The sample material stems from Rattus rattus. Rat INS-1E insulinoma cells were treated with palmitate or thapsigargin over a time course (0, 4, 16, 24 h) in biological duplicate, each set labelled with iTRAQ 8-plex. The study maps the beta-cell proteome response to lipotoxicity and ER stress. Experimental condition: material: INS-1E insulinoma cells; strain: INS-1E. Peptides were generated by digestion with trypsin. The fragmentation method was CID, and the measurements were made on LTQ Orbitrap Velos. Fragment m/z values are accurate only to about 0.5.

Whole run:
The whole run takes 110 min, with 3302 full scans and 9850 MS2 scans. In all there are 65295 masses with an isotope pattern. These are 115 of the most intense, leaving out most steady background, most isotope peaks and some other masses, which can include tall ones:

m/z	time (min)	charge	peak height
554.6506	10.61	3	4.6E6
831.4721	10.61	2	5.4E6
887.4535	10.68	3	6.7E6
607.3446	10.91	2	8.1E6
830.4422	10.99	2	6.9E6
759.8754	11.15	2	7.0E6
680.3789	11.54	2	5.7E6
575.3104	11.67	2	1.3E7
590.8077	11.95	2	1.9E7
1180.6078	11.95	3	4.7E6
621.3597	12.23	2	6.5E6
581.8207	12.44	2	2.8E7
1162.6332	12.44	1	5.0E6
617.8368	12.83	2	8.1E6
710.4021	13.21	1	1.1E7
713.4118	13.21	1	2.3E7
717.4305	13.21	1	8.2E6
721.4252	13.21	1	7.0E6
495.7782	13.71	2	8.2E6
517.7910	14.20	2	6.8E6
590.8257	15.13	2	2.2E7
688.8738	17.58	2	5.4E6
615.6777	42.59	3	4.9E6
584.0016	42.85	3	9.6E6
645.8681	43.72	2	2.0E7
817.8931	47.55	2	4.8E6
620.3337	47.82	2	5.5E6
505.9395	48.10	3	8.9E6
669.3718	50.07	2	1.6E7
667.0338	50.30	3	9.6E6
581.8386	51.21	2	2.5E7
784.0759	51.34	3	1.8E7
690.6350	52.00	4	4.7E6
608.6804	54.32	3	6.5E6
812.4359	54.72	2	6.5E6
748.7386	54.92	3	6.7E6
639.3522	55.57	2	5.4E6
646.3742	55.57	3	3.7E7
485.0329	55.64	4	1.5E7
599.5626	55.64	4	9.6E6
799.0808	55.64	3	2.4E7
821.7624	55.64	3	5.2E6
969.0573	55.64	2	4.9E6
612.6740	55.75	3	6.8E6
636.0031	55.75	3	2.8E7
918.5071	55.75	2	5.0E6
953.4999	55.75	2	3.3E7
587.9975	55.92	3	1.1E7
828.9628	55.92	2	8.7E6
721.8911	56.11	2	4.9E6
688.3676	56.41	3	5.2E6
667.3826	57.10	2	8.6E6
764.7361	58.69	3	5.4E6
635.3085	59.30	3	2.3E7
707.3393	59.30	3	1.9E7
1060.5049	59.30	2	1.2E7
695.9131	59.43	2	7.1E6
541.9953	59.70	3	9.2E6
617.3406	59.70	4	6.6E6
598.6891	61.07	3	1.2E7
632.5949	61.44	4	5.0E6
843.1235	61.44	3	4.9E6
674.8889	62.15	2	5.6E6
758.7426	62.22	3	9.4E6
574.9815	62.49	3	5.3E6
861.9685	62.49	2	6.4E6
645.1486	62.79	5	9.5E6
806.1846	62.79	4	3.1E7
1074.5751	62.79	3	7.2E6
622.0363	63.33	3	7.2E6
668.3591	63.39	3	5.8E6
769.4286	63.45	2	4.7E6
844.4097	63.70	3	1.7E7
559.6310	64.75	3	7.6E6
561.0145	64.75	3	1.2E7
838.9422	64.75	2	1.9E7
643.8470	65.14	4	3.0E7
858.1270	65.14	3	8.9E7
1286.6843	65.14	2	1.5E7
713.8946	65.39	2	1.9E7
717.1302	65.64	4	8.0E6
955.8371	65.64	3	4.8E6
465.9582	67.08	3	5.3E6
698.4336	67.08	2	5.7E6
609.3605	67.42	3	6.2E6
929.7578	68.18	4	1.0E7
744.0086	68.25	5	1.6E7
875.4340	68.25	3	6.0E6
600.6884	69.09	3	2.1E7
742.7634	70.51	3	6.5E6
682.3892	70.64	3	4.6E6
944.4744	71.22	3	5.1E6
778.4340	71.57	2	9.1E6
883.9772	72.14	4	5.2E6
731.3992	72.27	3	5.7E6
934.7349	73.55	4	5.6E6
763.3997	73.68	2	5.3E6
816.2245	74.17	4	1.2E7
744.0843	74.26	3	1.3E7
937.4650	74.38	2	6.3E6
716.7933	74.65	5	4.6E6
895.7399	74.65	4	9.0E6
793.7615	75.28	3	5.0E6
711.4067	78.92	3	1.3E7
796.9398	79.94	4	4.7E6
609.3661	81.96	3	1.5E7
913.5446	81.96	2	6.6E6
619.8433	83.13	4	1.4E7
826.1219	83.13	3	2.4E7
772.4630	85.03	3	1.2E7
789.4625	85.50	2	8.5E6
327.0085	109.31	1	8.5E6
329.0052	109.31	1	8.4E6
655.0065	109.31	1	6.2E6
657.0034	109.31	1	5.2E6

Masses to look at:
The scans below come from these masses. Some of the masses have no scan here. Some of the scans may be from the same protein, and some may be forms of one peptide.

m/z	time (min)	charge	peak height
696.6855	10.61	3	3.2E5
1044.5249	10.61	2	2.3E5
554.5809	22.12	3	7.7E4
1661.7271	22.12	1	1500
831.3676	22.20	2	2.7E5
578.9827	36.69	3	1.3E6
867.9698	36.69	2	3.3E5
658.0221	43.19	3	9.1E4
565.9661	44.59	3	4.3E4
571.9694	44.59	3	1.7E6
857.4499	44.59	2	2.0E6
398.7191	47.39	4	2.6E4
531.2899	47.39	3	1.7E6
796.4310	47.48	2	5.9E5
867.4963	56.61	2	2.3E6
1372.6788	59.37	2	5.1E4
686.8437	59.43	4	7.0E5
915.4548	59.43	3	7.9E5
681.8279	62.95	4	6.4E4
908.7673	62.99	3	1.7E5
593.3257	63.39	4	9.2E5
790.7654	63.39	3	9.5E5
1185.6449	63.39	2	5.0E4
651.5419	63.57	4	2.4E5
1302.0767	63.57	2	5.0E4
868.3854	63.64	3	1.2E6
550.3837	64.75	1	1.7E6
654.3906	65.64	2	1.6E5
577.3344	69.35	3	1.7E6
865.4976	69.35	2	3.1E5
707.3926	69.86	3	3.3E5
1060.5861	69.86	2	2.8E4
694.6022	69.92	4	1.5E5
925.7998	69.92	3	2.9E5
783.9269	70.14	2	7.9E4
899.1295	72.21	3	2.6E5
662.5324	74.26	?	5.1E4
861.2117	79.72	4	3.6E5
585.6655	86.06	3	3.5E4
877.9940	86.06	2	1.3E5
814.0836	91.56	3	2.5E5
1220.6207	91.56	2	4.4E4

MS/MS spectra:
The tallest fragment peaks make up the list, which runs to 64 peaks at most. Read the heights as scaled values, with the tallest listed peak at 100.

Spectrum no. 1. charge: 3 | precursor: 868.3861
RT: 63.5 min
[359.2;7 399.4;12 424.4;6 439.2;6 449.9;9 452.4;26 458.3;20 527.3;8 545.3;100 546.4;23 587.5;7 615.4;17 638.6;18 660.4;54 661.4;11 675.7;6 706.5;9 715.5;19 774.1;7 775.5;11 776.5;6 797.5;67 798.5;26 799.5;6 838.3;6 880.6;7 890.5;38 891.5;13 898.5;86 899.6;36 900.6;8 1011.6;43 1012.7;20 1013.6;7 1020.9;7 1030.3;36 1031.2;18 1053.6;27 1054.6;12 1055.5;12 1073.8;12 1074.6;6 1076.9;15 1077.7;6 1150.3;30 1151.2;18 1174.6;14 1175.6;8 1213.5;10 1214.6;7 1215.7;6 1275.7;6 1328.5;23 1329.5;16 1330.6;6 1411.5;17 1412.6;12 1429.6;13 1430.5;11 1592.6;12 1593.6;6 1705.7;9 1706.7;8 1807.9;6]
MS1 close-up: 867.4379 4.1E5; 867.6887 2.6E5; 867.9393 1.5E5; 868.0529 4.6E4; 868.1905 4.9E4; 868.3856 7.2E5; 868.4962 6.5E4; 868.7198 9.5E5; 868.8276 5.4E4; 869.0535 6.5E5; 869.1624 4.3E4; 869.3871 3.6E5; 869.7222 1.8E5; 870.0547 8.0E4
Putative peptide: (itraq8)-FYC(cam)DYC(cam)DTYLTHDSPSVR, confident
Matched peaks: 399.4 [y7^2], 424.4 [a1], 449.9 [y8^2], 452.4 [b1], 458.3 [y4], 527.3 [y5-H2O or b5^2], 545.3 [y5], 546.4 [y5 isotope], 587.5 [a2], 615.4 [b2], 638.6 [y11^2], 660.4 [y6], 661.4 [y6 isotope], 715.5 [b8^2], 775.5 [b3], 797.5 [y7], 798.5 [y7 isotope], 880.6 [y8-H2O], 890.5 [b4], 891.5 [b4 isotope], 898.5 [y8], 899.6 [y8 isotope], 1011.6 [y9], 1012.7 [y9 isotope], 1020.9 [b13-H2O^2], 1030.3 [b13^2], 1053.6 [b5], 1054.6 [b5 isotope], 1073.8 [b14^2], 1076.9 [y17^2], 1174.6 [y10], 1175.6 [y10 isotope], 1213.5 [b6], 1214.6 [b6 isotope], 1275.7 [y11], 1328.5 [b7], 1329.5 [b7 isotope], 1411.5 [b8-H2O], 1412.6 [b8-H2O isotope], 1429.6 [b8], 1430.5 [b8 isotope], 1592.6 [b9], 1593.6 [b9 isotope], 1705.7 [b10], 1706.7 [b10 isotope]

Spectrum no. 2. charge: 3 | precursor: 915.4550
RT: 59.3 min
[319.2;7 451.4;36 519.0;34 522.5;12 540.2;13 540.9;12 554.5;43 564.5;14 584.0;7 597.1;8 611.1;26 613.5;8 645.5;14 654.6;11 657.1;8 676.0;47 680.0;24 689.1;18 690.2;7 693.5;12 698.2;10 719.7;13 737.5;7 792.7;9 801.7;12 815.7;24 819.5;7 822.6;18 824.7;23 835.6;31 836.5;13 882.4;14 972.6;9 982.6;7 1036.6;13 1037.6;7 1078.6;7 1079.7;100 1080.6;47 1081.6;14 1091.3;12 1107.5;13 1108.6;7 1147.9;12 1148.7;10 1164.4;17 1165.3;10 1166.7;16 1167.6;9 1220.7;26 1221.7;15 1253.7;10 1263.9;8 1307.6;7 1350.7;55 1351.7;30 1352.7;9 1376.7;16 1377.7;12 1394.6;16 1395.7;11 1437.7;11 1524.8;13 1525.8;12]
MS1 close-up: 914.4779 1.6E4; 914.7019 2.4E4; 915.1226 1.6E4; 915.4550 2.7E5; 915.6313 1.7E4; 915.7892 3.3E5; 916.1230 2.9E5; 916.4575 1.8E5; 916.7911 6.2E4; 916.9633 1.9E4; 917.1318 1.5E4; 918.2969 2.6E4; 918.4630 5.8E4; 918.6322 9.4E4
Putative peptide: (ac)-M(ox)EVPRLDHALSSPSSPC(cam)EEIK(itraq8), confident
Matched peaks: 319.2 [b2], 451.4 [y1], 519.0 [b8^2], 554.5 [b9^2], 564.5 [y2], 584.0 [y7^2], 611.1 [b10^2], 645.5 [b11-H2O^2], 654.6 [b11^2 or y15^3], 676.0 [y9^2], 689.1 [b12-H2O^2], 693.5 [y3], 698.2 [b12^2], 719.7 [y10^2], 737.5 [b13-H2O^2], 819.5 [y12^2], 822.6 [y4], 982.6 [y5], 1036.6 [b8], 1079.7 [y6], 1080.6 [y6 isotope], 1091.3 [b19^2], 1107.5 [b9], 1108.6 [b9 isotope], 1147.9 [b20^2], 1164.4 [y18^2], 1166.7 [y7], 1167.6 [y7 isotope], 1220.7 [b10], 1221.7 [b10 isotope], 1253.7 [y8], 1307.6 [b11], 1350.7 [y9], 1351.7 [y9 isotope], 1376.7 [b12-H2O], 1377.7 [b12-H2O isotope], 1394.6 [b12], 1395.7 [b12 isotope], 1437.7 [y10], 1524.8 [y11], 1525.8 [y11 isotope]

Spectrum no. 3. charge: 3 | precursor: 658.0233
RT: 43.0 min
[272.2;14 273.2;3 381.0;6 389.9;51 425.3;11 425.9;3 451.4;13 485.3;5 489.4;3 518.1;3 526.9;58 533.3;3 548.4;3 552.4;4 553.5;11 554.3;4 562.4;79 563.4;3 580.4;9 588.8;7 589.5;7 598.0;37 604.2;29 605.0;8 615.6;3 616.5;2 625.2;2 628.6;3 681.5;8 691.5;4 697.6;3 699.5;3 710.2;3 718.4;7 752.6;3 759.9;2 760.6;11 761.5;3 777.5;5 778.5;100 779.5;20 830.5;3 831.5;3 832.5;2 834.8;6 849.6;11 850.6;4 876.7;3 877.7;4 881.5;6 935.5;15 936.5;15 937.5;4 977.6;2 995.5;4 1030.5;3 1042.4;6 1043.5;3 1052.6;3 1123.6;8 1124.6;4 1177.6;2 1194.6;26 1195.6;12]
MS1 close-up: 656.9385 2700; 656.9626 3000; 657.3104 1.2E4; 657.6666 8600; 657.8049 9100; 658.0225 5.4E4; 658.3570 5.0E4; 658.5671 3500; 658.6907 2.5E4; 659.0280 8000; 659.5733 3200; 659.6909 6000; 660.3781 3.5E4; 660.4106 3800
Putative peptide: (itraq8)-DINAYNGAAPTEK(itraq8), confident
Matched peaks: 389.9 [y4^2], 425.3 [y5^2], 451.4 [y1], 526.9 [b7^2], 533.3 [b2], 553.5 [b8-H2O^2], 562.4 [b8^2], 580.4 [y2], 598.0 [b9^2], 681.5 [y3], 718.4 [b4], 760.6 [y4-H2O], 778.5 [y4], 779.5 [y4 isotope], 831.5 [y5-H2O], 849.6 [y5], 850.6 [y5 isotope], 881.5 [b5], 977.6 [y7], 995.5 [b6], 1052.6 [b7], 1123.6 [b8], 1124.6 [b8 isotope], 1177.6 [b9-NH3], 1194.6 [b9], 1195.6 [b9 isotope]

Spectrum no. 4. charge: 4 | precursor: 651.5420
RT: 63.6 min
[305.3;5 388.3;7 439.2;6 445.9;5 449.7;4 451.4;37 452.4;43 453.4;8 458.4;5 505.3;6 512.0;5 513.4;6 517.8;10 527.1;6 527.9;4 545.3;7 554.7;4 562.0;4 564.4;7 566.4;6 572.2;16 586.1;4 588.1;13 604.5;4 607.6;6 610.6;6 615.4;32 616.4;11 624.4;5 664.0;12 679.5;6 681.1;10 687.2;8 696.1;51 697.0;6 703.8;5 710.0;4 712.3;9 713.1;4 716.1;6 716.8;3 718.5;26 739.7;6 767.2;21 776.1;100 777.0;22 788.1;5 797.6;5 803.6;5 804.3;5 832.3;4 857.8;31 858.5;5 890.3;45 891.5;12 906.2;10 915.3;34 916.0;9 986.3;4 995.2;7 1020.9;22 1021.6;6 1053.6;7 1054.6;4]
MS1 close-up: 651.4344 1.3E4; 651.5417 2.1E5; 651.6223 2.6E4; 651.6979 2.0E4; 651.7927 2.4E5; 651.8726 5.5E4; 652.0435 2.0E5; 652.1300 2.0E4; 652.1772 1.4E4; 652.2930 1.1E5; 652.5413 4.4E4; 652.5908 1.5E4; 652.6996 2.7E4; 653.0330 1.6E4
The same neutral mass as scan 1, in a different charge state and at about the same time. Recurring here: scan 1's b1, b2, b4, b5 and y5.
Putative peptide: (itraq8)-FYC(cam)DYC(cam)DTYLTHDSPSVR, confident
Matched peaks: 452.4 [b1], 453.4 [b1 isotope], 517.8 [y13^3], 545.3 [y5], 572.2 [y14^3], 588.1 [y10^2], 615.4 [b2], 616.4 [b2 isotope], 664.0 [y16^3], 696.1 [y12^2], 718.5 [y17^3], 767.2 [y13-H2O^2], 776.1 [y13^2], 857.8 [y14^2], 890.3 [b4], 891.5 [b4 isotope], 915.3 [y15^2], 1020.9 [b13-H2O^2], 1053.6 [b5], 1054.6 [b5 isotope]

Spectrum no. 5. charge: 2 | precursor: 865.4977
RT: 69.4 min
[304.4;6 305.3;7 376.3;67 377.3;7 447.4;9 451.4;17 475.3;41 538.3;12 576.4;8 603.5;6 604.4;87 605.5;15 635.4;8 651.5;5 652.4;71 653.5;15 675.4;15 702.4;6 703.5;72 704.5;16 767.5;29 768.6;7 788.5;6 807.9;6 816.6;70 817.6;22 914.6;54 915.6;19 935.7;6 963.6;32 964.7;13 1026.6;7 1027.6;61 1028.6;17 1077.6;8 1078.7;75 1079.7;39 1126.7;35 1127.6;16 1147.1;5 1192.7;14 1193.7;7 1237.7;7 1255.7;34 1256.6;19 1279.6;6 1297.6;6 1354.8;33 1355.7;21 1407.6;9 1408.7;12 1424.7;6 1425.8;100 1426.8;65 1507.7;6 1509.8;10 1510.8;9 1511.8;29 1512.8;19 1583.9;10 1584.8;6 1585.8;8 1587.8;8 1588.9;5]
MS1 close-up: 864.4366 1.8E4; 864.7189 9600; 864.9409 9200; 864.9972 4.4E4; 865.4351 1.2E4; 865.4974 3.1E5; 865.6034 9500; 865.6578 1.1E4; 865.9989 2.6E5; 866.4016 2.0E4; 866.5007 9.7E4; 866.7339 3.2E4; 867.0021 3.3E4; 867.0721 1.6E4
Putative peptide: (itraq8)-AVEVLFDNSK(itraq8), confident
Matched peaks: 376.3 [b1], 377.3 [b1 isotope], 447.4 [a2], 451.4 [y1], 475.3 [b2], 538.3 [y2], 576.4 [a3], 604.4 [b3], 605.5 [b3 isotope], 635.4 [y3-NH3], 652.4 [y3], 653.5 [y3 isotope], 703.5 [b4], 704.5 [b4 isotope], 767.5 [y4], 768.6 [y4 isotope], 788.5 [a5], 816.6 [b5], 817.6 [b5 isotope], 914.6 [y5], 915.6 [y5 isotope], 935.7 [a6], 963.6 [b6], 964.7 [b6 isotope], 1027.6 [y6], 1028.6 [y6 isotope], 1078.7 [b7], 1079.7 [b7 isotope], 1126.7 [y7], 1127.6 [y7 isotope], 1192.7 [b8], 1193.7 [b8 isotope], 1237.7 [y8-H2O], 1255.7 [y8], 1256.6 [y8 isotope], 1279.6 [b9], 1354.8 [y9], 1355.7 [y9 isotope]

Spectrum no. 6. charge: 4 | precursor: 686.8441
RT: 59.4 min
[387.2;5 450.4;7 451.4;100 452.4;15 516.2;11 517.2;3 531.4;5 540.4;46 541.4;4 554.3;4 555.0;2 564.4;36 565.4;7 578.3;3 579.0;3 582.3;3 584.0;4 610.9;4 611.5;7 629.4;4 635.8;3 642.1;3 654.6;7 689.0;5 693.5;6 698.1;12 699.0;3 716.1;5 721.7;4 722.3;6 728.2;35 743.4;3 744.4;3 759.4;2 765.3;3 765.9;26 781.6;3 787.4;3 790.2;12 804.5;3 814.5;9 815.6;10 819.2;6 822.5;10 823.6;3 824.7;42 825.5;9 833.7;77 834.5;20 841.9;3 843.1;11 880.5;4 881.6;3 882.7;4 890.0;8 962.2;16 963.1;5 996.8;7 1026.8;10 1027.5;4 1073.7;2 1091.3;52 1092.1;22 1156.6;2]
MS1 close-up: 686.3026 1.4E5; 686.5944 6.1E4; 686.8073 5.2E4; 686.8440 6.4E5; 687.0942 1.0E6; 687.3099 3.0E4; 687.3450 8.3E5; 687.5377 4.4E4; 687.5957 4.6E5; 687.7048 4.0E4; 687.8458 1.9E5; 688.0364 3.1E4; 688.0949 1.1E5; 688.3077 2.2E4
Same neutral mass as scan 2, at another charge and at about the same time. Recurring here: that scan's b10^2, b12^2, b19^2, y1, y2, y3 and y4.
Putative peptide: (ac)-M(ox)EVPRLDHALSSPSSPC(cam)EEIK(itraq8), confident
Matched peaks: 451.4 [y1], 452.4 [y1 isotope], 540.4 [y6^2], 564.4 [y2], 565.4 [y2 isotope], 610.9 [b10^2], 693.5 [y3], 698.1 [b12^2], 728.2 [b19^3], 790.2 [b14^2], 804.5 [y4-H2O], 822.5 [y4], 823.6 [y4 isotope], 824.7 [b15-H2O^2], 833.7 [b15^2], 962.2 [b17^2], 1026.8 [b18^2], 1091.3 [b19^2]

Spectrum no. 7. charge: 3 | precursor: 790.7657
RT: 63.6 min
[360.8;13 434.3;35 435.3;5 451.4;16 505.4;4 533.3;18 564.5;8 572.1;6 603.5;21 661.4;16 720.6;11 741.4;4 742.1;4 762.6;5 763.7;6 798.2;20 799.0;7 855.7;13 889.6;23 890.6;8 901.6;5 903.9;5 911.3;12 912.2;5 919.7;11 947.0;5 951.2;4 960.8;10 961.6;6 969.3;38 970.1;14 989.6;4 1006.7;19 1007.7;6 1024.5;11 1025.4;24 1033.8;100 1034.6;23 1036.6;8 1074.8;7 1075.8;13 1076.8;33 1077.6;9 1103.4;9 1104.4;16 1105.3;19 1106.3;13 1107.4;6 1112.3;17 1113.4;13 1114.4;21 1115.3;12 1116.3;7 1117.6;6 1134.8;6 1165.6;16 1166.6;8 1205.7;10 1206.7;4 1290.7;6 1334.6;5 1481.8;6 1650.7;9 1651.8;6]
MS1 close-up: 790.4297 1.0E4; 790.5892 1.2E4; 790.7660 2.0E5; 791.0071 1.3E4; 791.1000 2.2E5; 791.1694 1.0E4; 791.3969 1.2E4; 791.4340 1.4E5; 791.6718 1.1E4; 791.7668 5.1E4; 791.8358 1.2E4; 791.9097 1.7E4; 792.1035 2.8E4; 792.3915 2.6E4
Putative peptide: (itraq8)-EVQDLFEAQGNDRLK(itraq8), confident
Matched peaks: 360.8 [y3^2], 434.3 [b1], 435.3 [b1 isotope], 451.4 [y1], 505.4 [a2], 533.3 [b2], 564.5 [y2], 603.5 [y8^2], 661.4 [b3], 720.6 [y3], 741.4 [y10^2], 798.2 [y11^2], 855.7 [y12^2], 889.6 [b5], 890.6 [b5 isotope], 903.9 [b13^2], 919.7 [y13^2], 960.8 [b14^2], 969.3 [y14^2], 989.6 [y6-NH3], 1006.7 [y6], 1007.7 [y6 isotope], 1036.6 [b6], 1117.6 [y7-NH3], 1134.8 [y7], 1165.6 [b7], 1166.6 [b7 isotope], 1205.7 [y8], 1206.7 [y8 isotope], 1334.6 [y9], 1481.8 [y10], 1650.7 [b12], 1651.8 [b12 isotope]

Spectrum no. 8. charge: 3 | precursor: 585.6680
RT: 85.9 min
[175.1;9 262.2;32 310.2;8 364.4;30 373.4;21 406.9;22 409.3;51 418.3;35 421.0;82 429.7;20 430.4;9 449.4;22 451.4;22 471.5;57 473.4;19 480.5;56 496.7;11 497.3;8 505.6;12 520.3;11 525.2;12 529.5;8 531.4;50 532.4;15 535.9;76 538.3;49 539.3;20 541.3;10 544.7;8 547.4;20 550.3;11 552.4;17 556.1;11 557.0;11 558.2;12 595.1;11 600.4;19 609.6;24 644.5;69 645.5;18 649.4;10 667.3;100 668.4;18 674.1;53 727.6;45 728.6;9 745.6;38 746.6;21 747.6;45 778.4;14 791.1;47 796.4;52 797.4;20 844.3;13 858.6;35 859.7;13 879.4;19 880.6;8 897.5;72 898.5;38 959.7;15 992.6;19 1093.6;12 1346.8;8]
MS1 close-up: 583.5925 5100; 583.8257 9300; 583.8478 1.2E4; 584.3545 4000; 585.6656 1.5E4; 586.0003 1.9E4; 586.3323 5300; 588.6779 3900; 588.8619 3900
Putative peptide: (itraq8)-LLLTLTEEEFSR, probable
Matched peaks: 175.1 [y1], 262.2 [y2], 373.4 [b4^2], 409.3 [y3], 418.3 [b1], 449.4 [y7^2], 471.5 [b6-H2O^2], 480.5 [b6^2], 505.6 [y8^2], 520.3 [y4-H2O], 531.4 [b2], 532.4 [b2 isotope], 535.9 [b7-H2O^2], 538.3 [y4], 539.3 [y4 isotope], 544.7 [b7^2], 547.4 [y9-H2O^2], 556.1 [y9^2], 600.4 [b8-H2O^2], 609.6 [b8^2], 644.5 [b3], 645.5 [b3 isotope], 649.4 [y5-H2O], 667.3 [y5], 668.4 [y5 isotope], 674.1 [b9^2], 727.6 [b4-H2O], 728.6 [b4-H2O isotope], 745.6 [b4], 746.6 [b4 isotope], 747.6 [b10^2], 778.4 [y6-H2O], 791.1 [b11^2], 796.4 [y6], 797.4 [y6 isotope], 858.6 [b5], 859.7 [b5 isotope], 879.4 [y7-H2O], 880.6 [y7-H2O isotope], 897.5 [y7], 898.5 [y7 isotope], 959.7 [b6], 992.6 [y8-H2O], 1346.8 [b9]

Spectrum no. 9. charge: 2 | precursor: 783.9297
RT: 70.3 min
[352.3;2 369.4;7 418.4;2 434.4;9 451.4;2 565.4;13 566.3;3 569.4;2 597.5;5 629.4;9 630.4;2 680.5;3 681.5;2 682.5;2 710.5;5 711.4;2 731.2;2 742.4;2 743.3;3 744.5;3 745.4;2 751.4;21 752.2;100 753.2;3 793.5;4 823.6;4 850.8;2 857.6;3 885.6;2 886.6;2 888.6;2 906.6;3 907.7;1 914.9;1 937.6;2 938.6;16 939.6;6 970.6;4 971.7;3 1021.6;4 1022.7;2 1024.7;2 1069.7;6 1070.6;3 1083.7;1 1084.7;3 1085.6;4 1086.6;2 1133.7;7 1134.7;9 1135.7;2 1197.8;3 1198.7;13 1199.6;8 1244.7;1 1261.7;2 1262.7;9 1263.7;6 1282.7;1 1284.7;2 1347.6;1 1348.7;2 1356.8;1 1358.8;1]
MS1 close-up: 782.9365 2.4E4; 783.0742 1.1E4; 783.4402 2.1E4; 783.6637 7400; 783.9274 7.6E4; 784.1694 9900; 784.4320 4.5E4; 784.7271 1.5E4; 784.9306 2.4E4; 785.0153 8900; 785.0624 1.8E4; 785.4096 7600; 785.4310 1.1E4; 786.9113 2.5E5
Putative peptide: (itraq8)-EYLLDM(ox)IPPR, confident
Matched peaks: 352.3 [y3-NH3], 369.4 [y3], 434.4 [b1], 569.4 [a2], 597.5 [b2], 629.4 [y5], 630.4 [y5 isotope], 710.5 [b3], 711.4 [b3 isotope], 823.6 [b4], 857.6 [y7], 938.6 [b5], 939.6 [b5 isotope], 970.6 [y8], 971.7 [y8 isotope], 1085.6 [b6], 1086.6 [b6 isotope], 1133.7 [y9], 1198.7 [b7], 1199.6 [b7 isotope]

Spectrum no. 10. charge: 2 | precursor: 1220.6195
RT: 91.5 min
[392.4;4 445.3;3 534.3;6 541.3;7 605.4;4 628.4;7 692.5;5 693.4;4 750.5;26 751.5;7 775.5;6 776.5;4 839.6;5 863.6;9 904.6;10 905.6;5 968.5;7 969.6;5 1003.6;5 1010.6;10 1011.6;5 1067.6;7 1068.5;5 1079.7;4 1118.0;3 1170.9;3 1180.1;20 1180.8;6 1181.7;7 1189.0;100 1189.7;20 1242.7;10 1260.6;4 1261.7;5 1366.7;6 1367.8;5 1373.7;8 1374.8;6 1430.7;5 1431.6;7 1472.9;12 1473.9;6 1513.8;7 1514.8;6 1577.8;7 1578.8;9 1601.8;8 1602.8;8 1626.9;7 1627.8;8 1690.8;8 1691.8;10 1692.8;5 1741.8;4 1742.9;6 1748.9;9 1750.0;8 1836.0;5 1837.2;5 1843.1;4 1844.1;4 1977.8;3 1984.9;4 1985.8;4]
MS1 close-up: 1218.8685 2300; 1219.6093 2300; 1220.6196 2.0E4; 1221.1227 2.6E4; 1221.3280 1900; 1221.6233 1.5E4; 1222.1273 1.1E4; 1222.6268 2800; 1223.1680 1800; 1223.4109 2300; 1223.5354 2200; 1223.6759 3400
Putative peptide: (itraq8)-SAATDIFSYLVEFSPSM(ox)VR, confident
Matched peaks: 392.4 [b1], 445.3 [b2-H2O], 534.3 [b3], 605.4 [y5], 692.5 [y6], 750.5 [b5], 751.5 [b5 isotope], 839.6 [y7], 863.6 [b6], 968.5 [y8], 969.6 [y8 isotope], 1010.6 [b7], 1011.6 [b7 isotope], 1067.6 [y9], 1068.5 [y9 isotope], 1079.7 [b8-H2O], 1180.8 [y10], 1242.7 [b9-H2O], 1260.6 [b9], 1373.7 [b10], 1374.8 [b10 isotope], 1430.7 [y12], 1472.9 [b11], 1473.9 [b11 isotope], 1577.8 [y13], 1601.8 [b12], 1602.8 [b12 isotope], 1690.8 [y14], 1748.9 [b13], 1750.0 [b13 isotope], 1836.0 [b14], 1837.2 [b14 isotope], 1977.8 [y17]

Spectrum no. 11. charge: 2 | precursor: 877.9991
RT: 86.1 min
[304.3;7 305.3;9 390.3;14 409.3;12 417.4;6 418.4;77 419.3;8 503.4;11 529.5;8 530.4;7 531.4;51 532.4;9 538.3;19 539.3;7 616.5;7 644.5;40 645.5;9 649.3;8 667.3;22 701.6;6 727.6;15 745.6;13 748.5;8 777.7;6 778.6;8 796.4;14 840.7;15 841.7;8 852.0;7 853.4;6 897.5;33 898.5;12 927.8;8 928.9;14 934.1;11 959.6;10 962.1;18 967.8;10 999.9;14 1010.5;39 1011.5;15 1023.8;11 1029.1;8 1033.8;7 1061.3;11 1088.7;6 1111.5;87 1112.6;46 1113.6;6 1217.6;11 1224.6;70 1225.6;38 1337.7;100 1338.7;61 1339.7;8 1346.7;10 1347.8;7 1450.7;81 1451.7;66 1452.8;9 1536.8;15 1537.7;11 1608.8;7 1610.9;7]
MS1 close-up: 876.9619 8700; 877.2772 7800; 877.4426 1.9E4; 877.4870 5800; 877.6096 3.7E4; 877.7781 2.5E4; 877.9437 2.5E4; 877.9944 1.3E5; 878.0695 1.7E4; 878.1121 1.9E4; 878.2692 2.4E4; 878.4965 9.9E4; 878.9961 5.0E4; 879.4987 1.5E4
The same neutral mass as scan 8, in a different charge state and at about the same time. Shared peaks include scan 8's b4, b6, b9, y3, y4, y5, y6 and y7.
Putative peptide: (itraq8)-LLLTLTEEEFSR, probable
Matched peaks: 390.3 [a1], 409.3 [y3], 418.4 [b1], 419.3 [b1 isotope], 503.4 [a2], 531.4 [b2], 532.4 [b2 isotope], 538.3 [y4], 539.3 [y4 isotope], 616.5 [a3], 644.5 [b3], 645.5 [b3 isotope], 649.3 [y5-H2O], 667.3 [y5], 727.6 [b4-H2O], 745.6 [b4], 796.4 [y6], 840.7 [b5-H2O], 841.7 [b5-H2O isotope], 897.5 [y7], 898.5 [y7 isotope], 959.6 [b6], 1010.5 [y8], 1011.5 [y8 isotope], 1088.7 [b7], 1111.5 [y9], 1112.6 [y9 isotope], 1217.6 [b8], 1224.6 [y10], 1225.6 [y10 isotope], 1337.7 [y11], 1338.7 [y11 isotope], 1346.7 [b9], 1347.8 [b9 isotope]

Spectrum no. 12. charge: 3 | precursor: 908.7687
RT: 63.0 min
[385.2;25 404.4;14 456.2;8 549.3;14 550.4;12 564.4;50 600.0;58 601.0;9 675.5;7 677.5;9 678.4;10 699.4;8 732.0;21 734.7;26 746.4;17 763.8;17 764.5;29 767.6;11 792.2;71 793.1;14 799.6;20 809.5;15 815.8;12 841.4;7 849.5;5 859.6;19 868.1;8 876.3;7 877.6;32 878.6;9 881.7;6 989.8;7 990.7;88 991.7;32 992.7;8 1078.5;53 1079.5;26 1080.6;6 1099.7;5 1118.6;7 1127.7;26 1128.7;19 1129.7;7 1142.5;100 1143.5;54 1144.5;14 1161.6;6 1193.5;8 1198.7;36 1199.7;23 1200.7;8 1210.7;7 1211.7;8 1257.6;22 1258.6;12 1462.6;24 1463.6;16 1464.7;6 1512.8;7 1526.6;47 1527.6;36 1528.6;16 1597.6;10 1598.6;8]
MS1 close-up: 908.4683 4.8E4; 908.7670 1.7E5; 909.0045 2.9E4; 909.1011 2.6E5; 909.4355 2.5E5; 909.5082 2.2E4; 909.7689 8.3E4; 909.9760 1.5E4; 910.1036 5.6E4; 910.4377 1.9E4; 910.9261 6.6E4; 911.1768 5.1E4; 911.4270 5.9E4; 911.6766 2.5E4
Putative peptide: (itraq8)-VC(cam)ISILHAPGDDPM(ox)GYESSAER, confident
Matched peaks: 404.4 [b1], 549.3 [y5], 564.4 [b2 or b7^2], 600.0 [b8^2], 677.5 [b3], 678.4 [y6], 734.7 [b11^2], 746.4 [b4-H2O], 763.8 [y14^2], 764.5 [b4], 792.2 [b12^2], 799.6 [y15^2], 841.4 [y7], 849.5 [a5], 859.6 [b5-H2O or y16-NH3^2], 868.1 [y16^2], 877.6 [b5], 878.6 [b5 isotope], 990.7 [b6], 991.7 [b6 isotope], 1099.7 [a7], 1127.7 [b7], 1128.7 [b7 isotope], 1142.5 [y10], 1143.5 [y10 isotope], 1198.7 [b8], 1199.7 [b8 isotope], 1257.6 [y11], 1258.6 [y11 isotope], 1526.6 [y14], 1527.6 [y14 isotope], 1597.6 [y15], 1598.6 [y15 isotope]

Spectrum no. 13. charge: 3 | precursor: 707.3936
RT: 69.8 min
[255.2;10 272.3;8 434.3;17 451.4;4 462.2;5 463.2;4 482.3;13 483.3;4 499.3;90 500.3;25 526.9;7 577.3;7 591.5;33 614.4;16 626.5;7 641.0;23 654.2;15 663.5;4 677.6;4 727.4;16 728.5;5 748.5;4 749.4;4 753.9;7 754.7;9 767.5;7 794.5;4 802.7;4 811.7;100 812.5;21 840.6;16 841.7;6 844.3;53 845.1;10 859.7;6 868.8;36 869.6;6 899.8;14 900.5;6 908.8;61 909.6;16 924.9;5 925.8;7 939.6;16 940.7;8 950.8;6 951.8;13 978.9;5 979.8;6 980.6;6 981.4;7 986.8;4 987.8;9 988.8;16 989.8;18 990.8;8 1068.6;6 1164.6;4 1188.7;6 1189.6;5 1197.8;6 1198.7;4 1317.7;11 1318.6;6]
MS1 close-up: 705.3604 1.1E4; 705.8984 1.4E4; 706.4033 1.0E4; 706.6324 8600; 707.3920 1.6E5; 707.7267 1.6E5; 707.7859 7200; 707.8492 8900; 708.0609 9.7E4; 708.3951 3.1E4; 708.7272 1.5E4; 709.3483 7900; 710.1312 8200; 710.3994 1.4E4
Putative peptide: (itraq8)-EGYLREEVLLDNIPR, confident
Matched peaks: 255.2 [y2-NH3], 272.3 [y2], 434.3 [b1], 482.3 [y4-NH3], 483.3 [y4-NH3 isotope], 499.3 [y4], 500.3 [y4 isotope], 591.5 [b7^2], 614.4 [y5], 641.0 [b8^2], 677.6 [y11^2], 727.4 [y6], 728.5 [y6 isotope], 749.4 [b4-H2O], 753.9 [b10^2], 767.5 [b4], 811.7 [b11^2], 840.6 [y7], 841.7 [y7 isotope], 844.3 [y14^2], 868.8 [b12^2], 939.6 [y8], 940.7 [y8 isotope], 1068.6 [y9], 1197.8 [y10], 1198.7 [y10 isotope]

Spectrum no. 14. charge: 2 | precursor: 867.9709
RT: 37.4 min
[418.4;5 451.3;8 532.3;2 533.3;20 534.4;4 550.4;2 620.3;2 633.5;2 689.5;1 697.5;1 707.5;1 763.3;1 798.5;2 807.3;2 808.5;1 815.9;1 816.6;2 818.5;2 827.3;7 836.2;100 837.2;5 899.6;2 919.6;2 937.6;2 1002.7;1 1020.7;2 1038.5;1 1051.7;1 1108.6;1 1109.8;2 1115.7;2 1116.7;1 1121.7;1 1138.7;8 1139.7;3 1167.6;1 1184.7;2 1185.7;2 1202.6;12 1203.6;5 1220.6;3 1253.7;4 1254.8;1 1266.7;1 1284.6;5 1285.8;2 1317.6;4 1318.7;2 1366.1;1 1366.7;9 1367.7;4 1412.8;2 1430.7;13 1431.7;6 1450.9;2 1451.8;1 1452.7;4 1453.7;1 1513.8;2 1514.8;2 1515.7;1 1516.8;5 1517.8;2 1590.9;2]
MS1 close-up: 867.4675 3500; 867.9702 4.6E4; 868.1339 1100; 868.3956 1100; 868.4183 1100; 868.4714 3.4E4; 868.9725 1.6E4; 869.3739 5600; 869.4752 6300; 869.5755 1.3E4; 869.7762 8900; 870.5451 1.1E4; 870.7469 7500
Putative peptide: (itraq8)-LDSSETTM(ox)VK(itraq8), confident
Matched peaks: 418.4 [b1], 451.3 [y1], 532.3 [y2-H2O], 533.3 [b2], 534.4 [b2 isotope], 550.4 [y2], 620.3 [b3], 798.5 [y4], 818.5 [b5-H2O], 899.6 [y5], 1038.5 [b7], 1202.6 [y8], 1203.6 [y8 isotope], 1284.6 [b9], 1285.8 [b9 isotope], 1317.6 [y9], 1318.7 [y9 isotope]

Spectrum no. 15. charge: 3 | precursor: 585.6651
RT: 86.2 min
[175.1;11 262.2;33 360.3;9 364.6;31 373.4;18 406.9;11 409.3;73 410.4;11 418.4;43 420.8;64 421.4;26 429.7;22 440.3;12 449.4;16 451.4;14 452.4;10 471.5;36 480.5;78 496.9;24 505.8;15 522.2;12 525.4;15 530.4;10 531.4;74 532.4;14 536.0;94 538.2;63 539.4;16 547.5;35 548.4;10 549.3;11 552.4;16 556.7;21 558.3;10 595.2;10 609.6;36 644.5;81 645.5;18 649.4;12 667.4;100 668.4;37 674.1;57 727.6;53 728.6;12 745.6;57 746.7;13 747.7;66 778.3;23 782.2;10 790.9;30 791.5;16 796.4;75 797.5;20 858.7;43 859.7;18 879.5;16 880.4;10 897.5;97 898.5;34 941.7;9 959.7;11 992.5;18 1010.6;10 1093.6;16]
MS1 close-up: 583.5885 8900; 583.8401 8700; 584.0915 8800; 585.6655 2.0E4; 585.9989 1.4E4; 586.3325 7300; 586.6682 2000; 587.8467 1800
Same precursor as scan 8 and at about the same time. The peaks in common include scan 8's y2, y3, y4, y5, y6, y7, y7^2 and y8^2.
Putative peptide: (itraq8)-LLLTLTEEEFSR, confident
Matched peaks: 175.1 [y1], 262.2 [y2], 409.3 [y3], 410.4 [y3 isotope], 418.4 [b1], 440.3 [y7-H2O^2], 449.4 [y7^2], 471.5 [b6-H2O^2], 480.5 [b6^2], 496.9 [y8-H2O^2], 505.8 [y8^2], 531.4 [b2], 532.4 [b2 isotope], 536.0 [b7-H2O^2], 538.2 [y4], 539.4 [y4 isotope], 556.7 [y9^2], 609.6 [b8^2], 644.5 [b3], 645.5 [b3 isotope], 649.4 [y5-H2O], 667.4 [y5], 668.4 [y5 isotope], 674.1 [b9^2], 727.6 [b4-H2O], 728.6 [b4-H2O isotope], 745.6 [b4], 746.7 [b4 isotope], 747.7 [b10^2], 782.2 [b11-H2O^2], 790.9 [b11^2], 796.4 [y6], 797.5 [y6 isotope], 858.7 [b5], 859.7 [b5 isotope], 879.5 [y7-H2O], 880.4 [y7-H2O isotope], 897.5 [y7], 898.5 [y7 isotope], 941.7 [b6-H2O], 959.7 [b6], 992.5 [y8-H2O], 1010.6 [y8], 1093.6 [y9-H2O]

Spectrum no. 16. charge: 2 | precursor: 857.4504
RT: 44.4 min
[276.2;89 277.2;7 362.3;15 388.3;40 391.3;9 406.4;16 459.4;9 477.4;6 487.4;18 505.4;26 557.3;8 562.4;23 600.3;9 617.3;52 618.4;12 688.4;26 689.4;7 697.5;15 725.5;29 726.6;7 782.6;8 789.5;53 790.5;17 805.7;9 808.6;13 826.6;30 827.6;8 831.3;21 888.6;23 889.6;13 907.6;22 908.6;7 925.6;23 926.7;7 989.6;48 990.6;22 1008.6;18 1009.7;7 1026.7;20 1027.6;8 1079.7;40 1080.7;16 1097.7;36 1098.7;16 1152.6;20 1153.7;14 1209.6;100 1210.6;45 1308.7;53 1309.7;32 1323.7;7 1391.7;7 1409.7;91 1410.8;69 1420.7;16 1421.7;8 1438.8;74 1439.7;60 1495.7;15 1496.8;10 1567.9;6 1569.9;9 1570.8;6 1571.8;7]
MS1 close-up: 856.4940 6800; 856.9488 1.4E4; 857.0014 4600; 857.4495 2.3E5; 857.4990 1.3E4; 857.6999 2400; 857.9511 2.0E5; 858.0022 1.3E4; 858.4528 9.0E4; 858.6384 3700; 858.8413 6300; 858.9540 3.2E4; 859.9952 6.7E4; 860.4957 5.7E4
Putative peptide: (itraq8)-TVGYTVTAPEDTR, confident
Matched peaks: 276.2 [y2], 391.3 [y3], 406.4 [b1], 477.4 [a2], 487.4 [b2-H2O], 505.4 [b2], 562.4 [b3], 600.3 [y5-NH3], 617.3 [y5], 618.4 [y5 isotope], 688.4 [y6], 689.4 [y6 isotope], 697.5 [a4], 725.5 [b4], 726.6 [b4 isotope], 789.5 [y7], 790.5 [y7 isotope], 808.6 [b5-H2O], 826.6 [b5], 827.6 [b5 isotope], 888.6 [y8], 889.6 [y8 isotope], 907.6 [b6-H2O], 925.6 [b6], 926.7 [b6 isotope], 989.6 [y9], 990.6 [y9 isotope], 1008.6 [b7-H2O], 1026.7 [b7], 1027.6 [b7 isotope], 1079.7 [b8-H2O], 1080.7 [b8-H2O isotope], 1097.7 [b8], 1098.7 [b8 isotope], 1152.6 [y10], 1153.7 [y10 isotope], 1209.6 [y11], 1210.6 [y11 isotope], 1308.7 [y12], 1309.7 [y12 isotope], 1323.7 [b10], 1420.7 [b11-H2O], 1421.7 [b11-H2O isotope], 1438.8 [b11], 1439.7 [b11 isotope]

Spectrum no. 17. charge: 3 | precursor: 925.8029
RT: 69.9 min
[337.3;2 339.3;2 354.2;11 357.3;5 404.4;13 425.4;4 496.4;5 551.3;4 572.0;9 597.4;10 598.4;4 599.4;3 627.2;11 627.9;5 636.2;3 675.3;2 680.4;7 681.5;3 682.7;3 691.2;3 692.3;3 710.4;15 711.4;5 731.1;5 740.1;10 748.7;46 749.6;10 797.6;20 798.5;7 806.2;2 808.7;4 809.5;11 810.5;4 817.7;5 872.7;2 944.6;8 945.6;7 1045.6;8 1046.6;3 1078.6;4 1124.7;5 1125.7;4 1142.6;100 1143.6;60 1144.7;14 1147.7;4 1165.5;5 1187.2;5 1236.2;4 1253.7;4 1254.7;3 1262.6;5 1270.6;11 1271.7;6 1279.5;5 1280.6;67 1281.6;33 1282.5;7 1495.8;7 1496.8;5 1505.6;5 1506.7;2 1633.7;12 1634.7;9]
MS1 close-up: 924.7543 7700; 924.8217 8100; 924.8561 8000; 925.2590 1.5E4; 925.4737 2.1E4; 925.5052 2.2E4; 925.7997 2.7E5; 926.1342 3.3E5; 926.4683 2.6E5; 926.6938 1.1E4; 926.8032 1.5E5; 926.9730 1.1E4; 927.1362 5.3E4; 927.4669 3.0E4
Putative peptide: (itraq8)-VFEEDPGSDPQQPTFSLTAHLR, confident
Matched peaks: 404.4 [b1], 425.4 [y3], 496.4 [y4], 551.3 [b2], 572.0 [y10^2], 597.4 [y5], 598.4 [y5 isotope], 627.2 [y11-H2O^2], 636.2 [y11^2], 680.4 [b3], 681.5 [b3 isotope], 710.4 [y6], 711.4 [y6 isotope], 748.7 [y13^2], 797.6 [y7], 798.5 [y7 isotope], 806.2 [y14^2], 809.5 [b4], 810.5 [b4 isotope], 944.6 [y8], 1045.6 [y9], 1046.6 [y9 isotope], 1078.6 [b7], 1124.7 [y10-H2O], 1142.6 [y10], 1143.6 [y10 isotope], 1147.7 [b8-H2O], 1165.5 [b8], 1253.7 [y11-NH3], 1254.7 [y11-NH3 isotope], 1262.6 [b9-H2O], 1270.6 [y11], 1271.7 [y11 isotope], 1280.6 [b9], 1281.6 [b9 isotope], 1495.8 [y13], 1496.8 [y13 isotope], 1505.6 [b11], 1506.7 [b11 isotope], 1633.7 [b12], 1634.7 [b12 isotope]

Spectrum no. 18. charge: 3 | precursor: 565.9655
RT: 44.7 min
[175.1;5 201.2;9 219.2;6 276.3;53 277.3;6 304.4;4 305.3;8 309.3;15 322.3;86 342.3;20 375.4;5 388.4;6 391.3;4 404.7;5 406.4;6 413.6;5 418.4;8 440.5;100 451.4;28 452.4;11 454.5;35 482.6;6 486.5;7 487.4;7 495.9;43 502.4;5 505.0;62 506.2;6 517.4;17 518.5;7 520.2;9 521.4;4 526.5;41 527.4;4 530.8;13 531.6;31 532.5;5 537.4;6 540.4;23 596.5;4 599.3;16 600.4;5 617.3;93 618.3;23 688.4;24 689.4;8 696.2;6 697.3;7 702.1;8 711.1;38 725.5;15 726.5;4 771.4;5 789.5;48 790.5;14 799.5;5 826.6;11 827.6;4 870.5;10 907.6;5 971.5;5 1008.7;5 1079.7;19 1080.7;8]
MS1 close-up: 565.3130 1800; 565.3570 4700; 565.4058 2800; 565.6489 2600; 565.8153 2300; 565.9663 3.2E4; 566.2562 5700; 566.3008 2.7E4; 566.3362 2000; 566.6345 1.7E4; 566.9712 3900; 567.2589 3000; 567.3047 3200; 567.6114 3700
Relative to scan 16, the neutral mass is about 18.01 Da lighter. The peaks in common include that scan's b1, b4, y2, y3, y5, y6 and y7. Moved by the same mass: scan 16's b6 to 907.6, b7 to 1008.7, b8 to 1079.7, y9 to 971.5.
Putative peptide: (itraq8)-TVGYT(-h2o)VTAPEDTR, likely; alternatively (itraq8)-T(-h2o)VGYTVTAPEDTR, unlikely
The fragments leave the site open.
Matched peaks, taking the likeliest candidate: 175.1 [y1], 276.3 [y2], 309.3 [y5^2], 391.3 [y3], 406.4 [b1], 454.5 [b6^2], 486.5 [y9^2], 495.9 [b7-H2O^2], 502.4 [y4-H2O], 505.0 [b7^2], 520.2 [y4], 521.4 [y4 isotope], 531.6 [b8-H2O^2], 540.4 [b8^2], 596.5 [y11^2], 599.3 [y5-H2O], 617.3 [y5], 618.3 [y5 isotope], 688.4 [y6], 689.4 [y6 isotope], 702.1 [b11-H2O^2], 711.1 [b11^2], 725.5 [b4], 726.5 [b4 isotope], 771.4 [y7-H2O], 789.5 [y7], 870.5 [y8-H2O], 907.6 [b6], 971.5 [y9], 1008.7 [b7], 1079.7 [b8], 1080.7 [b8 isotope]

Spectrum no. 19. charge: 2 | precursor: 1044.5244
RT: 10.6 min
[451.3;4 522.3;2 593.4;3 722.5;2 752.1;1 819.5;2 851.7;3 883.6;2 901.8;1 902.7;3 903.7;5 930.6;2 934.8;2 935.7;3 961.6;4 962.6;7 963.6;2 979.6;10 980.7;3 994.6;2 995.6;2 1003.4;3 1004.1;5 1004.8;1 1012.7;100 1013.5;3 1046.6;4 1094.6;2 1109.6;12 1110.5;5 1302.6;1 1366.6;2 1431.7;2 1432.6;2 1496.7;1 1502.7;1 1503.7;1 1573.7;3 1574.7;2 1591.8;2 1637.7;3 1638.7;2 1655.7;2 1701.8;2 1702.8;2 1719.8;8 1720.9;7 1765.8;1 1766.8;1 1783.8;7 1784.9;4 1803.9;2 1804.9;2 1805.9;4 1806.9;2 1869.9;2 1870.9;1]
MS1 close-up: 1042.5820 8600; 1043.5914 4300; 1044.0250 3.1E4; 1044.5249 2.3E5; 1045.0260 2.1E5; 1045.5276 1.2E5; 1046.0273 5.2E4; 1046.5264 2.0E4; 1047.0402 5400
Putative peptide: (itraq8)-QM(ox)REEDQEEAAK(itraq8), confident
Matched peaks: 451.3 [y1], 522.3 [y2], 593.4 [y3], 722.5 [y4], 961.6 [y6-H2O], 962.6 [y6-NH3], 963.6 [y6-NH3 isotope], 979.6 [y6], 980.7 [y6 isotope], 1094.6 [y7], 1109.6 [b6], 1110.5 [b6 isotope], 1366.6 [b8], 1637.7 [b11]

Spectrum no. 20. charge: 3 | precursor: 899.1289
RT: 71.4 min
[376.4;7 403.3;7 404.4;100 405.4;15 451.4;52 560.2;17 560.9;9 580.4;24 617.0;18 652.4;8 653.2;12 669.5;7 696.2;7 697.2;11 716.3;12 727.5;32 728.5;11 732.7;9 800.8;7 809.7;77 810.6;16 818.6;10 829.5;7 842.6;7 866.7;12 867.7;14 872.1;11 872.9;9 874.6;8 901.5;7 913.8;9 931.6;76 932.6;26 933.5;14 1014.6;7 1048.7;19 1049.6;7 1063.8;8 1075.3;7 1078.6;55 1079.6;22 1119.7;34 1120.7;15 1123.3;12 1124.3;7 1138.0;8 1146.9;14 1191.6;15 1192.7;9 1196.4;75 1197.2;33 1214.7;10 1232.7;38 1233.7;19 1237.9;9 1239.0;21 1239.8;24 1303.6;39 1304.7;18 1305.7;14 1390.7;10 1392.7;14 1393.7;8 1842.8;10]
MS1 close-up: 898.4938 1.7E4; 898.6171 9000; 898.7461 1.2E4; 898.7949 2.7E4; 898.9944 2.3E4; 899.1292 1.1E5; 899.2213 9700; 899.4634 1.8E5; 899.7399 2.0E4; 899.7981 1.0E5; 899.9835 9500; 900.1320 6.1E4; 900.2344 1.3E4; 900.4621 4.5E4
Putative peptide: (itraq8)-VPSTETEALASNLM(ox)GM(ox)FEK(itraq8), confident
Matched peaks: 376.4 [a1], 404.4 [b1], 405.4 [b1 isotope], 451.4 [y1], 580.4 [y2], 617.0 [b9^2], 652.4 [b10^2], 696.2 [b11^2], 697.2 [y9^2], 727.5 [y3], 728.5 [y3 isotope], 732.7 [y10^2], 809.7 [b13^2], 818.6 [b5], 874.6 [y4], 901.5 [b6-H2O], 931.6 [y5], 932.6 [y5 isotope], 1048.7 [b7], 1078.6 [y6], 1079.6 [y6 isotope], 1119.7 [b8], 1120.7 [b8 isotope], 1123.3 [b18^2], 1146.9 [y18^2], 1191.6 [y7], 1192.7 [y7 isotope], 1214.7 [b9-H2O], 1232.7 [b9], 1233.7 [b9 isotope], 1303.6 [b10], 1304.7 [b10 isotope], 1305.7 [y8], 1390.7 [b11], 1392.7 [y9], 1393.7 [y9 isotope]

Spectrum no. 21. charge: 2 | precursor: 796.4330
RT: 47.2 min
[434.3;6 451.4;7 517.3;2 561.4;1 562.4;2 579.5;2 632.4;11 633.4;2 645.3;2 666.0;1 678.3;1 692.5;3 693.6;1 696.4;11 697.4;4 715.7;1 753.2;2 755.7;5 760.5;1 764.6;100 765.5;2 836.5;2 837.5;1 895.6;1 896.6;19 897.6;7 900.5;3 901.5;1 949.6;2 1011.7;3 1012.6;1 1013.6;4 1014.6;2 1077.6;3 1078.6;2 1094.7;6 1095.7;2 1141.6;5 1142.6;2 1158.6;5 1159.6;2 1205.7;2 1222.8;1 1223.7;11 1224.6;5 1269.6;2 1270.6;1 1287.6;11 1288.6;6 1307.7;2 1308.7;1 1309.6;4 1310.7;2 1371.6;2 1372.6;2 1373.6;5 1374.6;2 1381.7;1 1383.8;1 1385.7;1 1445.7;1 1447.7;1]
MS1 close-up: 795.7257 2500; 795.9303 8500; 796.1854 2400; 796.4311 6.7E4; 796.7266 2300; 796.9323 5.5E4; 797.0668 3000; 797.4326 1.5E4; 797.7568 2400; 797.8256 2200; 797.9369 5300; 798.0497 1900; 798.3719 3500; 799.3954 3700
Putative peptide: (itraq8)-EM(ox)DGFLQK(itraq8), confident
Matched peaks: 451.4 [y1], 562.4 [y2-NH3], 579.5 [y2], 692.5 [y3], 693.6 [y3 isotope], 696.4 [b3], 697.4 [b3 isotope], 896.6 [y5], 897.6 [y5 isotope], 900.5 [b5], 901.5 [b5 isotope], 1011.7 [y6], 1012.6 [y6 isotope], 1013.6 [b6], 1014.6 [b6 isotope], 1141.6 [b7], 1142.6 [b7 isotope], 1158.6 [y7], 1159.6 [y7 isotope]

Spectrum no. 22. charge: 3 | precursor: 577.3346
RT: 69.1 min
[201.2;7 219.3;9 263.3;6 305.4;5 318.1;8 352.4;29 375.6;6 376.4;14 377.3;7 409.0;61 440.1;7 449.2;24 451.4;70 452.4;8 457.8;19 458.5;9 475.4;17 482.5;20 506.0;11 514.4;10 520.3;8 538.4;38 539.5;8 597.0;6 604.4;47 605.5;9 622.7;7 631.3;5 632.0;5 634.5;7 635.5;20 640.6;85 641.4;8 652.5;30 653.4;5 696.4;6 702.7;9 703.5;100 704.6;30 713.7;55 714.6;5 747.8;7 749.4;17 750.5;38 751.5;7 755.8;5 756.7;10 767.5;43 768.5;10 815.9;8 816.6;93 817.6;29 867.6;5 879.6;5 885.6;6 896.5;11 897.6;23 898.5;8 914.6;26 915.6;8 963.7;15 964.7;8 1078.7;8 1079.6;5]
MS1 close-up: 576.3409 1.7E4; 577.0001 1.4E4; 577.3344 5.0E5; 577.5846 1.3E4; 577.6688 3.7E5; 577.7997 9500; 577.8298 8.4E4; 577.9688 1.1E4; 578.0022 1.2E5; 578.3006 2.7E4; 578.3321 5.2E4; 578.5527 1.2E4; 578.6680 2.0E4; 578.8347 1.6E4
Same neutral mass as scan 5, at another charge and at about the same time. Recurring here: scan 5's b5, b6, b7, y1, y2, y3, y4 and y5.
Putative peptide: (itraq8)-AVEVLFDNSK(itraq8), confident
Matched peaks: 352.4 [b4^2], 376.4 [b1], 409.0 [b5^2], 451.4 [y1], 452.4 [y1 isotope], 457.8 [y5^2], 475.4 [b2], 482.5 [b6^2], 514.4 [y6^2], 538.4 [y2], 539.5 [y2 isotope], 597.0 [b8^2], 604.4 [b3], 605.5 [b3 isotope], 634.5 [y3-H2O], 635.5 [y3-NH3], 640.6 [b9^2], 652.5 [y3], 653.4 [y3 isotope], 703.5 [b4], 704.6 [b4 isotope], 749.4 [y4-H2O], 750.5 [y4-NH3], 751.5 [y4-NH3 isotope], 767.5 [y4], 768.5 [y4 isotope], 816.6 [b5], 817.6 [b5 isotope], 897.6 [y5-NH3], 898.5 [y5-NH3 isotope], 914.6 [y5], 915.6 [y5 isotope], 963.7 [b6], 964.7 [b6 isotope], 1078.7 [b7], 1079.6 [b7 isotope]

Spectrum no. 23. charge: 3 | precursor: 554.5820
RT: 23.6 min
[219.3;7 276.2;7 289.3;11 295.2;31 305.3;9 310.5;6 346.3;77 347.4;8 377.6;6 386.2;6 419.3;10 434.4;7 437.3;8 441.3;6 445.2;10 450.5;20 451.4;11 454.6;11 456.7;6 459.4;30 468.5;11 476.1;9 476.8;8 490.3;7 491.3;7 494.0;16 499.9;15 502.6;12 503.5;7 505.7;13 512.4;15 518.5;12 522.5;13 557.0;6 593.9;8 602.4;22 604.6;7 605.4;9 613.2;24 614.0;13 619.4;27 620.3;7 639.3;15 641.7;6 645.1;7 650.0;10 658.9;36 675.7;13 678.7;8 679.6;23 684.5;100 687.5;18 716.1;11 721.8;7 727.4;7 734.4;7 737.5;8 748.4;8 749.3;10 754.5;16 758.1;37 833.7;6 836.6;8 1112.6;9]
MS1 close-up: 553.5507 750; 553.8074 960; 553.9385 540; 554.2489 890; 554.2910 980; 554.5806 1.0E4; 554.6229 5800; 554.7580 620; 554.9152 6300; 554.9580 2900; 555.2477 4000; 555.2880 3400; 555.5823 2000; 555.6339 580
Putative peptide: (itraq8)-NGYDC(cam)EC(cam)LGGGR, confident
Matched peaks: 289.3 [y3], 346.3 [y4], 419.3 [b1], 441.3 [y5-H2O], 459.4 [y5], 512.4 [y9^2], 522.5 [b6^2], 593.9 [y10^2], 602.4 [b7^2 or y6-NH3], 619.4 [y6], 620.3 [y6 isotope], 639.3 [b3], 650.0 [b8-H2O^2], 658.9 [b8^2], 687.5 [b9^2], 716.1 [b10^2], 737.5 [b4-NH3], 748.4 [y7], 754.5 [b4]

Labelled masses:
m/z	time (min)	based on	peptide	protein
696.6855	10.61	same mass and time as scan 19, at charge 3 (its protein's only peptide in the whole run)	(itraq8)-QM(ox)REEDQEEAAK(itraq8)	Rrs1 (rests on one peptide)
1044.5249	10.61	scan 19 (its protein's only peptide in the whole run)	(itraq8)-QM(ox)REEDQEEAAK(itraq8)	Rrs1 (rests on one peptide)
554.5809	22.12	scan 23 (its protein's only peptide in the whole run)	(itraq8)-NGYDC(cam)EC(cam)LGGGR	Phpt1 (rests on one peptide)
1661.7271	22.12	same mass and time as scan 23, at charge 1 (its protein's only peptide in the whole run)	(itraq8)-NGYDC(cam)EC(cam)LGGGR	Phpt1 (rests on one peptide)
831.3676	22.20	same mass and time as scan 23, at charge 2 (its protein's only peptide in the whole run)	(itraq8)-NGYDC(cam)EC(cam)LGGGR	Phpt1 (rests on one peptide)
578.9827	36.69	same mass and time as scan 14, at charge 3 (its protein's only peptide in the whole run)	(itraq8)-LDSSETTM(ox)VK(itraq8)	Sae1 (rests on one peptide)
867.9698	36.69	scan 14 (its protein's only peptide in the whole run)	(itraq8)-LDSSETTM(ox)VK(itraq8)	Sae1 (rests on one peptide)
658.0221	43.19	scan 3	(itraq8)-DINAYNGAAPTEK(itraq8)	Prdx6
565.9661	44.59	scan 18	(itraq8)-TVGYT(-h2o)VTAPEDTR (site uncertain)	Pmm2
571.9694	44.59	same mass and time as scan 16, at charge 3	(itraq8)-TVGYTVTAPEDTR	Pmm2
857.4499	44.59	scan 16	(itraq8)-TVGYTVTAPEDTR	Pmm2
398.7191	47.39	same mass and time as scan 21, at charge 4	(itraq8)-EM(ox)DGFLQK(itraq8)	Pmm2
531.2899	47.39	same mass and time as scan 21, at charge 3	(itraq8)-EM(ox)DGFLQK(itraq8)	Pmm2
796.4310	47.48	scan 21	(itraq8)-EM(ox)DGFLQK(itraq8)	Pmm2
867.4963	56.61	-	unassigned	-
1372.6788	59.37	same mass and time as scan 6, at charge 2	(ac)-M(ox)EVPRLDHALSSPSSPC(cam)EEIK(itraq8)	Phyhipl
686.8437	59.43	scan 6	(ac)-M(ox)EVPRLDHALSSPSSPC(cam)EEIK(itraq8)	Phyhipl
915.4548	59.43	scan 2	(ac)-M(ox)EVPRLDHALSSPSSPC(cam)EEIK(itraq8)	Phyhipl
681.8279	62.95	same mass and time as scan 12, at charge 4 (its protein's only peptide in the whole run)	(itraq8)-VC(cam)ISILHAPGDDPM(ox)GYESSAER	Ube2g2 (rests on one peptide)
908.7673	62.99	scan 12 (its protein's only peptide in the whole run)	(itraq8)-VC(cam)ISILHAPGDDPM(ox)GYESSAER	Ube2g2 (rests on one peptide)
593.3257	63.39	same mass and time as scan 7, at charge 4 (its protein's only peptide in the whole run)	(itraq8)-EVQDLFEAQGNDRLK(itraq8)	Unc45a (rests on one peptide)
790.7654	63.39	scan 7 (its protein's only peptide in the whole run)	(itraq8)-EVQDLFEAQGNDRLK(itraq8)	Unc45a (rests on one peptide)
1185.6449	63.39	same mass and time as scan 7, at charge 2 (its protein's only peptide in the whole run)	(itraq8)-EVQDLFEAQGNDRLK(itraq8)	Unc45a (rests on one peptide)
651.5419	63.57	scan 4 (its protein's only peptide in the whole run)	(itraq8)-FYC(cam)DYC(cam)DTYLTHDSPSVR	Snrpc (rests on one peptide)
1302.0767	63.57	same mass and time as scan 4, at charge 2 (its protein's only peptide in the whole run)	(itraq8)-FYC(cam)DYC(cam)DTYLTHDSPSVR	Snrpc (rests on one peptide)
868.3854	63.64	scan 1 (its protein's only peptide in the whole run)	(itraq8)-FYC(cam)DYC(cam)DTYLTHDSPSVR	Snrpc (rests on one peptide)
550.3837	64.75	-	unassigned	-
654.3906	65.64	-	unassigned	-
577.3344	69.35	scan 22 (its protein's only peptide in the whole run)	(itraq8)-AVEVLFDNSK(itraq8)	Rsl1d1 (rests on one peptide)
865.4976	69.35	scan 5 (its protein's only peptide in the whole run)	(itraq8)-AVEVLFDNSK(itraq8)	Rsl1d1 (rests on one peptide)
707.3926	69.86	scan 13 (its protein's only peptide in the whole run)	(itraq8)-EGYLREEVLLDNIPR	Washc5 (rests on one peptide)
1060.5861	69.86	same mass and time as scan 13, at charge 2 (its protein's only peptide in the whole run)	(itraq8)-EGYLREEVLLDNIPR	Washc5 (rests on one peptide)
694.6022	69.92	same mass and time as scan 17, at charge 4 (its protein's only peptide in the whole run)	(itraq8)-VFEEDPGSDPQQPTFSLTAHLR	Ciao1 (rests on one peptide)
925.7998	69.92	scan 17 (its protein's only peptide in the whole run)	(itraq8)-VFEEDPGSDPQQPTFSLTAHLR	Ciao1 (rests on one peptide)
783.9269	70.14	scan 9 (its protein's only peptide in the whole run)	(itraq8)-EYLLDM(ox)IPPR	Gatad2b (rests on one peptide)
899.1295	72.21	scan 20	(itraq8)-VPSTETEALASNLM(ox)GM(ox)FEK(itraq8)	Gdi1
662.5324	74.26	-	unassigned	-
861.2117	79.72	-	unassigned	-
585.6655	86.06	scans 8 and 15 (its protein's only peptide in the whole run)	(itraq8)-LLLTLTEEEFSR	Bfar (rests on one peptide)
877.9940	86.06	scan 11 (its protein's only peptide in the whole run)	(itraq8)-LLLTLTEEEFSR	Bfar (rests on one peptide)
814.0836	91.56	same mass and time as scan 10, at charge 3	(itraq8)-SAATDIFSYLVEFSPSM(ox)VR	Ppp4r3b
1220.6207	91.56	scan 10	(itraq8)-SAATDIFSYLVEFSPSM(ox)VR	Ppp4r3b

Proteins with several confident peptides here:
- Scans 16, 18 and 21: 2 peptides of Phosphomannomutase (Pmm2, B5DF46, Rattus norvegicus). These scans cover residues 23-30 and 222-234 of its 242 residues.